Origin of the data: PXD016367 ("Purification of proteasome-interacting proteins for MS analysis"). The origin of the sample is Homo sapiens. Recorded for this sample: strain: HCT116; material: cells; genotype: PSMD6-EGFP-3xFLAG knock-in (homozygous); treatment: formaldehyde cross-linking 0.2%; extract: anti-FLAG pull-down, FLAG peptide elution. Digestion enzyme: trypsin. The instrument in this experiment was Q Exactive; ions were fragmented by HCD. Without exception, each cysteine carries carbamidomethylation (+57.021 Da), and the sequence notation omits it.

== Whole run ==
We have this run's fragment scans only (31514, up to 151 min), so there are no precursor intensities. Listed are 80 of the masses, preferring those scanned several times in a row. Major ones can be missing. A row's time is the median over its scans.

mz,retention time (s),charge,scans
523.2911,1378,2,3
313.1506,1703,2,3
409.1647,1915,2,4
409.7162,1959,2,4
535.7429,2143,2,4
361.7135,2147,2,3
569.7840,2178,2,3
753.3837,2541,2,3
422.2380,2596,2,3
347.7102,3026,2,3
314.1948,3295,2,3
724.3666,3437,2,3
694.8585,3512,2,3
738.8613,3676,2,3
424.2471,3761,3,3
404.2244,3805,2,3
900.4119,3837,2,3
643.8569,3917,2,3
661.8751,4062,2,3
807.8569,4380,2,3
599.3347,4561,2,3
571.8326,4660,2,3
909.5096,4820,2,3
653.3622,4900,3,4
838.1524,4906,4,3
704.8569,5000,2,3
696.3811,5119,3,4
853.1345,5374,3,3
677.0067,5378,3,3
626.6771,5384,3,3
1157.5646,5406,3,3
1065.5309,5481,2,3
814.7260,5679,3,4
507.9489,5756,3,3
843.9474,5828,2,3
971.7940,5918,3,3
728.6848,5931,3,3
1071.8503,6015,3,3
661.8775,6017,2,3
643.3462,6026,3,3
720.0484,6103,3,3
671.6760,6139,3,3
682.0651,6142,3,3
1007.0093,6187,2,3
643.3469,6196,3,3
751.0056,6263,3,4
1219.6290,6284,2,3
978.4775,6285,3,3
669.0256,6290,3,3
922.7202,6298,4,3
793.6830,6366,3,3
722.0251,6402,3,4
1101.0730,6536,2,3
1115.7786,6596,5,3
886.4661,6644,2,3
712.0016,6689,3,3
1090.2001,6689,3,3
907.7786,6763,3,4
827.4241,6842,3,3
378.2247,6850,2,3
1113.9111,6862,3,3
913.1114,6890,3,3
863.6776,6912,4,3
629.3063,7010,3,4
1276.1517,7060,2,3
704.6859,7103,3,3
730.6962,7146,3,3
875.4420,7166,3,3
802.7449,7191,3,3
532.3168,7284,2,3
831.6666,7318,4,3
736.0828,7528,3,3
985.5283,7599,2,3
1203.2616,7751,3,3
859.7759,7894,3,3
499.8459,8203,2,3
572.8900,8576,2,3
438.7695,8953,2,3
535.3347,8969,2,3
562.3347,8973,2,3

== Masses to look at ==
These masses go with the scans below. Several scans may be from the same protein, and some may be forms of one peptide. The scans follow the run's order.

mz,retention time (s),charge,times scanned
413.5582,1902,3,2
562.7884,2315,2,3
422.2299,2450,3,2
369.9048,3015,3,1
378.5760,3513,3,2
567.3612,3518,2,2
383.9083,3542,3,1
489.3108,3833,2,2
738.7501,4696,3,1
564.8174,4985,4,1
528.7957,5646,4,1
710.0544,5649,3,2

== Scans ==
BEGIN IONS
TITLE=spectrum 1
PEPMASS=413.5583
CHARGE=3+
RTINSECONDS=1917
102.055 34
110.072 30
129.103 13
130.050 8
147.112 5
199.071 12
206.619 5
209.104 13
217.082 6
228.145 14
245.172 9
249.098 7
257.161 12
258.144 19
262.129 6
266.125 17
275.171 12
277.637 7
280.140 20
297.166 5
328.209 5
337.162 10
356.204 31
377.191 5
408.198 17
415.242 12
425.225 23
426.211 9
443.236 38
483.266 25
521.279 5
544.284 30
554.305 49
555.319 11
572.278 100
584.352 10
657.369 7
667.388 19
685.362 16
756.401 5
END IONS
Shortlist:
#1 RAQSELAAHQK (99%)
Protein: Proteasome subunit alpha type-1 (PSMA1, P25786)
Fragment matches:
147.112: y1
275.171: y2
206.619: y3^2
483.266: y4
554.305: y5
667.388: y6
228.145: b2
356.204: b3
443.236: b4
572.278: b5
685.362: b6
756.401: b7
129.103: y1-H2O
257.161: y2-H2O
258.144: y2-NH3
425.225: b4-H2O
426.211: b4-NH3
277.637: b5-H2O^2
328.209: a3
415.242: a4
544.284: a5
657.369: a6
199.071: SE-H2O internal
209.104: AH internal
217.082: SE internal
266.125: HQ internal
280.140: AAH internal
337.162: AHQ internal
408.198: AAHQ internal
102.055: imm. E
110.072: imm. H

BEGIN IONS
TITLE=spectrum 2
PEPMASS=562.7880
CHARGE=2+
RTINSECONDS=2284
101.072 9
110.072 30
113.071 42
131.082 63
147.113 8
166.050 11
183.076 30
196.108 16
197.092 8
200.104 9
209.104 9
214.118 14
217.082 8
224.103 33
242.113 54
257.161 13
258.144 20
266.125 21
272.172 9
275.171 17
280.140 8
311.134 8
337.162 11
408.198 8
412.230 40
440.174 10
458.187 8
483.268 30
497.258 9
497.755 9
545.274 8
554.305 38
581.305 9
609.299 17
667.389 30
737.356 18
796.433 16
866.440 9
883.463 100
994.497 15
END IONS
Relative to scan 1, this peptide measures about 114.09 Da lighter. The peaks in common include that scan's y1, y2, y4, y5 and y6. Shifted by that mass: that scan's b3 to 242.113 (b2 here), b5 to 458.187 (b4 here).
Shortlist:
#1 [Acetyl]-AQSELAAHQK (85%)
Protein: Proteasome subunit alpha type-1 (PSMA1, P25786)
Fragment matches:
147.113: y1
275.171: y2
412.230: y3
483.268: y4
554.305: y5
667.389: y6
796.433: y7
883.463: y8
242.113: b2
458.187: b4
257.161: y2-H2O
258.144: y2-NH3
866.440: y8-NH3
994.497: y9-NH3
497.258: y9-H2O^2
497.755: y9-NH3^2
224.103: b2-H2O
311.134: b3-H2O
440.174: b4-H2O
214.118: a2
209.104: AH internal
217.082: SE internal
266.125: HQ internal
280.140: AAH internal
337.162: AHQ internal
408.198: AAHQ internal
101.072: imm. Q
110.072: imm. H

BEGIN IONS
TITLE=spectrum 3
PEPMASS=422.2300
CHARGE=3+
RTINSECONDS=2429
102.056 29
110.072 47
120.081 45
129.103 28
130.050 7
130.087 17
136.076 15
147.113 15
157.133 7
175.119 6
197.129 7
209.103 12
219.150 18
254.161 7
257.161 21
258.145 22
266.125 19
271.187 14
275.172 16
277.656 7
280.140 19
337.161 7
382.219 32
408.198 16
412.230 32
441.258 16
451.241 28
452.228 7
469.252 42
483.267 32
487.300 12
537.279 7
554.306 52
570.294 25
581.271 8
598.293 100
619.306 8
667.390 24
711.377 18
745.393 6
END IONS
Relative to scan 1, the neutral mass is about 26.02 Da heavier. The peaks in common include scan 1's y1, y2, y4, y5 and y6. Moved by the same mass: scan 1's b2 to 254.161, b3 to 382.219, b4 to 469.252, b5 to 598.293, b6 to 711.377.
Shortlist:
#1 [Delta:H(2)C(2)]-RAQSELAAHQK (90%)
Protein: Proteasome subunit alpha type-1 (PSMA1, P25786)
Fragment matches:
147.113: y1
275.172: y2
412.230: y3
483.267: y4
554.306: y5
277.656: y5^2
667.390: y6
254.161: b2
382.219: b3
469.252: b4
598.293: b5
711.377: b6
129.103: y1-H2O
130.087: y1-NH3
257.161: y2-H2O
258.145: y2-NH3
537.279: y5-NH3
451.241: b4-H2O
452.228: b4-NH3
581.271: b5-NH3
441.258: a4
209.103: AH internal
266.125: HQ internal
280.140: AAH internal
337.161: AHQ internal
408.198: AAHQ internal
102.056: imm. E
110.072: imm. H

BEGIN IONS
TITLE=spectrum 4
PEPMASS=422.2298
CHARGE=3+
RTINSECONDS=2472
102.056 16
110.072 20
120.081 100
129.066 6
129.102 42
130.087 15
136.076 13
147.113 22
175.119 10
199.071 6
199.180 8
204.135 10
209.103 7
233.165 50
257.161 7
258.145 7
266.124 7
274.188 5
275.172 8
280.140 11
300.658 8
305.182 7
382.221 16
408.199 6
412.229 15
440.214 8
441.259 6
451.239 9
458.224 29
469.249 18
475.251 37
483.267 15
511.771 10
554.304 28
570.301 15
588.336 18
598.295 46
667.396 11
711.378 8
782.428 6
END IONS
The same precursor as scan 3. The peaks in common include scan 3's b5, b6, y1, y2, y3, y4, y5 and y6.
Shortlist:
#1 [Delta:H(2)C(2)]-RAQSELAAHQK (80%)
Protein: Proteasome subunit alpha type-1 (PSMA1, P25786), if the peptide is right
Fragment matches:
147.113: y1
275.172: y2
412.229: y3
483.267: y4
554.304: y5
667.396: y6
382.221: b3
469.249: b4
598.295: b5
711.378: b6
129.102: y1-H2O
130.087: y1-NH3
257.161: y2-H2O
258.145: y2-NH3
451.239: b4-H2O
441.259: a4
570.301: a5
280.140: AAH internal
408.199: AAHQ internal
458.224: QSEL internal
102.056: imm. E
110.072: imm. H

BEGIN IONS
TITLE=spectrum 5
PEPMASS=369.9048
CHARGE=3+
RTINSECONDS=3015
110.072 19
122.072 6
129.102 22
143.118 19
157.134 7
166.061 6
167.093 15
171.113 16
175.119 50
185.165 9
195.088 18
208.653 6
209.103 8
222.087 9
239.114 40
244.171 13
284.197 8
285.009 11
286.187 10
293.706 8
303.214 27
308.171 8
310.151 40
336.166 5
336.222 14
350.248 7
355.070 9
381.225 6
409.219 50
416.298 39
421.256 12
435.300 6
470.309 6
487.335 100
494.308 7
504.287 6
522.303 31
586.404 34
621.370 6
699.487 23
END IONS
Shortlist:
#1 THAVLVALKR (99%)
Protein: Proteasome subunit alpha type-1 (PSMA1, P25786)
Fragment matches:
175.119: y1
303.214: y2
416.298: y3
208.653: y3^2
487.335: y4
244.171: y4^2
586.404: y5
293.706: y5^2
699.487: y6
350.248: y6^2
435.300: y8^2
336.222: y9^3
239.114: b2
310.151: b3
409.219: b4
522.303: b5
621.370: b6
286.187: y2-NH3
470.309: y4-NH3
381.225: a4
494.308: a5
143.118: AV-CO internal
171.113: AV internal
209.103: HA internal
284.197: AVL internal
308.171: HAV internal
421.256: HAVL internal
110.072: imm. H

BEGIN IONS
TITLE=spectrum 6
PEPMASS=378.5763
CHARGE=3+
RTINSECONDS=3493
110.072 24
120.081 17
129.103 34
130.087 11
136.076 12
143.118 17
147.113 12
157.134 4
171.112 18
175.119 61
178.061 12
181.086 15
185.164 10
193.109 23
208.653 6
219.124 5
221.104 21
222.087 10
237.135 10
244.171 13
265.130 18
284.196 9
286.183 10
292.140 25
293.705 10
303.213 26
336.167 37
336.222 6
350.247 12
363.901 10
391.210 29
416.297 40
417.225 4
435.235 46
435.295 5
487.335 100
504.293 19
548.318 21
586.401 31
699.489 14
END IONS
Against scan 5, this peptide measures about 26.01 Da heavier. Shared peaks include scan 5's y4, y4^2, y5, y5^2, y6, y6^2, y8^2 and y9^3. Shifted by that mass: scan 5's b2 to 265.130, b3 to 336.167, b4 to 435.235, b5 to 548.318.
Shortlist:
#1 [Delta:H(2)C(2)]-THAVLVALKR (85%)
Protein: Proteasome subunit alpha type-1 (PSMA1, P25786)
Fragment matches:
175.119: y1
303.213: y2
416.297: y3
208.653: y3^2
487.335: y4
244.171: y4^2
586.401: y5
293.705: y5^2
699.489: y6
350.247: y6^2
435.295: y8^2
336.222: y9^3
265.130: b2
336.167: b3
435.235: b4
548.318: b5
417.225: b4-H2O
237.135: a2
143.118: AV-CO internal
171.112: AV internal
284.196: AVL internal
110.072: imm. H

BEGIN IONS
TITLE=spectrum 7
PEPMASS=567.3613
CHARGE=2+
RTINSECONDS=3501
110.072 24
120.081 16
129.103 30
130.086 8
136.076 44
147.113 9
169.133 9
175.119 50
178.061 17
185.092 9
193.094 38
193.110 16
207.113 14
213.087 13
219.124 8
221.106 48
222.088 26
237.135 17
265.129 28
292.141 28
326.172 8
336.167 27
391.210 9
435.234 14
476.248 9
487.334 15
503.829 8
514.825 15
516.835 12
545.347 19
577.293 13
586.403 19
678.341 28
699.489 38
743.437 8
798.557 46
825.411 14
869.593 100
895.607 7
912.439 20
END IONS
Same neutral mass as scan 6, at another charge and at about the same time. Recurring here: that scan's b2, b3, b4, y1, y4, y5 and y6.
Shortlist:
#1 [Delta:H(2)C(2)]-THAVLVALKR (85%)
Protein: Proteasome subunit alpha type-1 (PSMA1, P25786)
Fragment matches:
175.119: y1
487.334: y4
586.403: y5
699.489: y6
798.557: y7
869.593: y8
503.829: y9^2
265.129: b2
336.167: b3
435.234: b4
237.135: a2
110.072: imm. H

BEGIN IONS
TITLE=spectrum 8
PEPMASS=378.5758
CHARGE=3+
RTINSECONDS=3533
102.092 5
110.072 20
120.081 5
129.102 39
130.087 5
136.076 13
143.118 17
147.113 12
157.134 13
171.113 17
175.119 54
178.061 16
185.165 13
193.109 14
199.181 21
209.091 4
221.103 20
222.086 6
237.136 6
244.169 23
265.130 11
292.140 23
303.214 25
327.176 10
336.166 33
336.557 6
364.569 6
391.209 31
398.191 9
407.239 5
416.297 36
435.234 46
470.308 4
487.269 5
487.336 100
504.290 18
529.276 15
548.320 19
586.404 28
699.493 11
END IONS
The same precursor as scan 6. The peaks in common include scan 6's b5, y1, y2, y3, y4, y4^2, y5 and y6.
Shortlist:
#1 [Delta:H(2)C(2)]-THAVLVALKR (90%)
Protein: Proteasome subunit alpha type-1 (PSMA1, P25786)
Fragment matches:
175.119: y1
303.214: y2
416.297: y3
487.336: y4
244.169: y4^2
586.404: y5
699.493: y6
265.130: b2
336.166: b3
435.234: b4
548.320: b5
470.308: y4-NH3
237.136: a2
407.239: a4
143.118: AV-CO internal
171.113: AV internal
110.072: imm. H

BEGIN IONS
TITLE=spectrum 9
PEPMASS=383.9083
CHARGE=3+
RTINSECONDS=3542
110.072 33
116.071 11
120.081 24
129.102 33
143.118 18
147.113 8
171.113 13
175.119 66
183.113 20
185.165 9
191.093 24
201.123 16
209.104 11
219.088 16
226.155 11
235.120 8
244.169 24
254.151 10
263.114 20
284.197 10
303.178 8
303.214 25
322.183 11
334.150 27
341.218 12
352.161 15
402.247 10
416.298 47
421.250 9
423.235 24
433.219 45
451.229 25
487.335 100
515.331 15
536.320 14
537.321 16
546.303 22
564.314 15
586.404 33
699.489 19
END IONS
Compared with scan 5, the neutral mass is about 42.01 Da heavier. Recurring here: scan 5's y1, y2, y3, y4, y4^2, y5 and y6. Shifted by that mass: that scan's b3 to 352.161, b4 to 451.229, b5 to 564.314.
Shortlist:
#1 [Acetyl]-THAVLVALKR (90%)
Protein: Proteasome subunit alpha type-1 (PSMA1, P25786)
Fragment matches:
175.119: y1
303.214: y2
416.298: y3
487.335: y4
244.169: y4^2
586.404: y5
699.489: y6
352.161: b3
451.229: b4
564.314: b5
263.114: b2-H2O
334.150: b3-H2O
433.219: b4-H2O
546.303: b5-H2O
116.071: a1
423.235: a4
536.320: a5
143.118: AV-CO internal
171.113: AV internal
209.104: HA internal
284.197: AVL internal
110.072: imm. H

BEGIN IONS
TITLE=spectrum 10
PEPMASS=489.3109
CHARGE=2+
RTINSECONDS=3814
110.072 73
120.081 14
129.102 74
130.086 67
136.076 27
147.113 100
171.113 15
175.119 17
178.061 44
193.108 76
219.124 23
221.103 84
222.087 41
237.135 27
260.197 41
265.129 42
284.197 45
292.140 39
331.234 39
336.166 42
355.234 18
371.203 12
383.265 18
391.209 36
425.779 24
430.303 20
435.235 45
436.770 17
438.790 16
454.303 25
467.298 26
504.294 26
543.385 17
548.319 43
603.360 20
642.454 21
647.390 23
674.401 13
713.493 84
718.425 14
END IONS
Relative to scan 8, this peptide measures about 156.10 Da lighter. The peaks in common include that scan's b2, b3, b4 and b5. Shifted by that mass: scan 8's y2 to 147.113 (y1 here), y3 to 260.197 (y2 here), y4 to 331.234 (y3 here), y5 to 430.303 (y4 here), y6 to 543.385 (y5 here).
Shortlist:
#1 [Delta:H(2)C(2)]-THAVLVALK (85%)
Protein: Proteasome subunit alpha type-1 (PSMA1, P25786)
Fragment matches:
147.113: y1
260.197: y2
331.234: y3
430.303: y4
543.385: y5
642.454: y6
713.493: y7
425.779: y8^2
265.129: b2
336.166: b3
435.235: b4
548.319: b5
647.390: b6
718.425: b7
129.102: y1-H2O
130.086: y1-NH3
237.135: a2
171.113: AV internal
284.197: AVL internal
383.265: AVLV internal
110.072: imm. H

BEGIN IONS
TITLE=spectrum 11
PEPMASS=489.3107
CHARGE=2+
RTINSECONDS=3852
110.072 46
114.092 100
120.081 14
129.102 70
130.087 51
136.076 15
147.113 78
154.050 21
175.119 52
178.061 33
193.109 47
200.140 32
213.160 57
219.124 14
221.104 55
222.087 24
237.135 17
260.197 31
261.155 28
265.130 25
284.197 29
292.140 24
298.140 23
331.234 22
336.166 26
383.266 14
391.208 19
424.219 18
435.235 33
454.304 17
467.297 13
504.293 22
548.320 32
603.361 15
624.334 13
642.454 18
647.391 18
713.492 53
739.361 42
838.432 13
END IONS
The same precursor as scan 10. Shared peaks include scan 10's b4, b5, b6, y1, y2, y3, y6 and y7.
Shortlist:
#1 [Delta:H(2)C(2)]-THAVLVALK (80%)
Protein: Proteasome subunit alpha type-1 (PSMA1, P25786), if the peptide is right
Fragment matches:
147.113: y1
260.197: y2
331.234: y3
642.454: y6
713.492: y7
265.130: b2
336.166: b3
435.235: b4
548.320: b5
647.391: b6
129.102: y1-H2O
130.087: y1-NH3
237.135: a2
284.197: AVL internal
383.266: AVLV internal
110.072: imm. H

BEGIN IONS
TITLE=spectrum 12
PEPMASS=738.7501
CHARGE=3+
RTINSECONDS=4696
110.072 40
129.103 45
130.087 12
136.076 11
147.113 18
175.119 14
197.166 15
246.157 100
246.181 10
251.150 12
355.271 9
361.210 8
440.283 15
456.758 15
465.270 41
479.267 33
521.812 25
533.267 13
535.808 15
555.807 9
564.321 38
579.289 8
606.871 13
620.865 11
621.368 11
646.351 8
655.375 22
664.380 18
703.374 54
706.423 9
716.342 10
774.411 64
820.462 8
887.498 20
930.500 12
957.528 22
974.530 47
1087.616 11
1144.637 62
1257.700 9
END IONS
Shortlist:
#1 KILHVDNHIGISIAGLTADAR (99%)
Protein: Proteasome subunit alpha type-1 (PSMA1, P25786)
Fragment matches:
175.119: y1
246.157: y2
533.267: y5
646.351: y6
703.374: y7
774.411: y8
887.498: y9
974.530: y10
1087.616: y11
1144.637: y12
1257.700: y13
930.500: y18^2
355.271: b3
706.423: b6
820.462: b7
957.528: b8
479.267: b8^2
535.808: b9^2
564.321: b10^2
620.865: b11^2
664.380: b12^2
555.807: b10-NH3^2
655.375: b12-H2O^2
251.150: LH internal
110.072: imm. H
621.368: b11^2 iso1

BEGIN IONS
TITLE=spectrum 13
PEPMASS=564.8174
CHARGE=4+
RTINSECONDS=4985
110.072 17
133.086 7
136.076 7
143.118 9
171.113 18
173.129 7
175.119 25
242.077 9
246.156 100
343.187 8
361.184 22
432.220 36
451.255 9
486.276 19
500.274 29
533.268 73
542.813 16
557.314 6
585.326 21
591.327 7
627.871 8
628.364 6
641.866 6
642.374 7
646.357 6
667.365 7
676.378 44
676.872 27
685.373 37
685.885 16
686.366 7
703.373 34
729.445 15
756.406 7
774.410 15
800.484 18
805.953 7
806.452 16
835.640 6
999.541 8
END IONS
Against scan 12, the neutral mass is about 42.01 Da heavier. Shared peaks include that scan's y1, y2, y5, y6, y7 and y8. Shifted by that mass, divided by the ion's charge: scan 12's b8 to 999.541, b8^2 to 500.274, b10^2 to 585.326, b11^2 to 641.866.
Shortlist:
#1 [Acetyl]-KILHVDNHIGISIAGLTADAR (90%)
Protein: Proteasome subunit alpha type-1 (PSMA1, P25786)
Fragment matches:
175.119: y1
246.156: y2
361.184: y3
432.220: y4
533.268: y5
646.357: y6
703.373: y7
774.410: y8
171.113: b1
999.541: b8
500.274: b8^2
585.326: b10^2
641.866: b11^2
805.953: b15^2
343.187: y7-H2O^2
756.406: y8-H2O
676.378: b12-H2O^2
676.872: b12-NH3^2
143.118: a1
110.072: imm. H

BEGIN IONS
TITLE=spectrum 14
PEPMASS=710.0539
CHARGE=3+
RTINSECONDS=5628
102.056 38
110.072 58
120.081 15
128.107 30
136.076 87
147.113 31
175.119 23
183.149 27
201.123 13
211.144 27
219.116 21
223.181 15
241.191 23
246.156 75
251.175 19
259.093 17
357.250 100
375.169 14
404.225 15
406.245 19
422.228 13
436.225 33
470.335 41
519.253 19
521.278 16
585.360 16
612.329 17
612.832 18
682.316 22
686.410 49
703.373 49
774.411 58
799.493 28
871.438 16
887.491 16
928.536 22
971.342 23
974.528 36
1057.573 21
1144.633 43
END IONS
Compared with scan 13, this peptide measures about 128.10 Da lighter. The peaks in common include that scan's y1, y2, y7 and y8. Shifted by that mass, divided by the ion's charge: scan 13's b8 to 871.438 (b7 here), b8^2 to 436.225 (b7^2 here), b10^2 to 521.278 (b9^2 here).
Shortlist:
#1 [Acetyl]-ILHVDNHIGISIAGLTADAR (75%)
Protein: Proteasome subunit alpha type-1 (PSMA1, P25786), if the peptide is right
Fragment matches:
175.119: y1
246.156: y2
703.373: y7
774.411: y8
887.491: y9
974.528: y10
1144.633: y12
406.245: b3
871.438: b7
436.225: b7^2
521.278: b9^2
251.175: b2-H2O
612.329: b11-H2O^2
128.107: a1
241.191: a2
201.123: IS internal
110.072: imm. H
612.832: b11-H2O^2 iso1

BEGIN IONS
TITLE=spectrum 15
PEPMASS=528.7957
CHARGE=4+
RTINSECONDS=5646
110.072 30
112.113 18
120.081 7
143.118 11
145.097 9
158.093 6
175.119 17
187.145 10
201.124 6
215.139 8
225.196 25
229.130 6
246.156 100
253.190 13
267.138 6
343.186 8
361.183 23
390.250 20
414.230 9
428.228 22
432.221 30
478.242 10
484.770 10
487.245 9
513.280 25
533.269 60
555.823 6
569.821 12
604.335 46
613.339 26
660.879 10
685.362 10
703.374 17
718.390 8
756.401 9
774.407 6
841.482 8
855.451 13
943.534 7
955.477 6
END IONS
Compared with scan 12, the neutral mass is about 102.07 Da lighter. Recurring here: scan 12's y1, y2, y5, y7 and y8. Shifted by that mass, divided by the ion's charge: that scan's b3 to 253.190 (b2 here), b7 to 718.390 (b6 here), b8 to 855.451 (b7 here), b8^2 to 428.228 (b7^2 here), b9^2 to 484.770 (b8^2 here).
Shortlist:
#1 [Delta:H(2)C(2)]-ILHVDNHIGISIAGLTADAR (90%)
Protein: Proteasome subunit alpha type-1 (PSMA1, P25786)
Fragment matches:
175.119: y1
246.156: y2
361.183: y3
432.221: y4
533.269: y5
267.138: y5^2
703.374: y7
774.407: y8
253.190: b2
390.250: b3
718.390: b6
855.451: b7
428.228: b7^2
484.770: b8^2
513.280: b9^2
569.821: b10^2
613.339: b11^2
158.093: y1-NH3
229.130: y2-NH3
685.362: y7-H2O
343.186: y7-H2O^2
756.401: y8-H2O
660.879: b12-H2O^2
112.113: a1
225.196: a2
187.145: LT-CO internal
201.124: IS internal
215.139: LT internal
110.072: imm. H

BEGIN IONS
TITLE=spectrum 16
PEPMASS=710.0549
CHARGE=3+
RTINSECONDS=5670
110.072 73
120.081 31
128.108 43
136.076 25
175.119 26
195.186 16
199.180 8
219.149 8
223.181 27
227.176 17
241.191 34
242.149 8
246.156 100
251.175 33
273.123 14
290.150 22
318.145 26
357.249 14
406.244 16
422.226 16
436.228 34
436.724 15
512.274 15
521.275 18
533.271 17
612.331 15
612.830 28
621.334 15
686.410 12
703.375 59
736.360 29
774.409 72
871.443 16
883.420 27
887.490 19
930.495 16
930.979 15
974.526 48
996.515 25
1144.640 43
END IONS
Against scan 13, the neutral mass is about 128.10 Da lighter. Recurring here: that scan's y1, y2, y5, y7 and y8. Shifted by that mass, divided by the ion's charge: scan 13's b8 to 871.443 (b7 here), b8^2 to 436.228 (b7^2 here), b10^2 to 521.275 (b9^2 here).
Shortlist:
#1 [Acetyl]-ILHVDNHIGISIAGLTADAR (75%)
Protein: Proteasome subunit alpha type-1 (PSMA1, P25786), if the peptide is right
Fragment matches:
175.119: y1
246.156: y2
533.271: y5
703.375: y7
774.409: y8
887.490: y9
974.526: y10
1144.640: y12
930.495: y18^2
406.244: b3
871.443: b7
436.228: b7^2
521.275: b9^2
621.334: b11^2
251.175: b2-H2O
512.274: b9-H2O^2
612.331: b11-H2O^2
612.830: b11-NH3^2
128.108: a1
241.191: a2
242.149: IAG internal
110.072: imm. H

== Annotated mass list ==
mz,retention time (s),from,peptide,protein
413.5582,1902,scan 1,RAQSELAAHQK,PSMA1
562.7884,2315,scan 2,[Acetyl]-AQSELAAHQK,PSMA1
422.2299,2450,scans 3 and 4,[Delta:H(2)C(2)]-RAQSELAAHQK,PSMA1
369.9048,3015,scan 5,THAVLVALKR,PSMA1
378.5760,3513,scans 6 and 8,[Delta:H(2)C(2)]-THAVLVALKR,PSMA1
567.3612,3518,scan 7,[Delta:H(2)C(2)]-THAVLVALKR,PSMA1
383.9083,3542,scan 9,[Acetyl]-THAVLVALKR,PSMA1
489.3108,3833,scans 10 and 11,[Delta:H(2)C(2)]-THAVLVALK,PSMA1
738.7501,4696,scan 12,KILHVDNHIGISIAGLTADAR,PSMA1
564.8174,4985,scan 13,[Acetyl]-KILHVDNHIGISIAGLTADAR,PSMA1
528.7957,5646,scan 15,[Delta:H(2)C(2)]-ILHVDNHIGISIAGLTADAR,PSMA1
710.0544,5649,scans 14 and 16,[Acetyl]-ILHVDNHIGISIAGLTADAR (uncertain),"PSMA1, if the peptide is right"

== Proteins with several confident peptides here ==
- Scans 1, 2, 3, 5, 6, 7, 8, 9, 10, 12, 13 and 15: 6 peptides of Proteasome subunit alpha type-1 (PSMA1, P25786). These scans cover residues 42-82 of its 263 residues. Scans 4, 11, 14 and 16 may belong here too.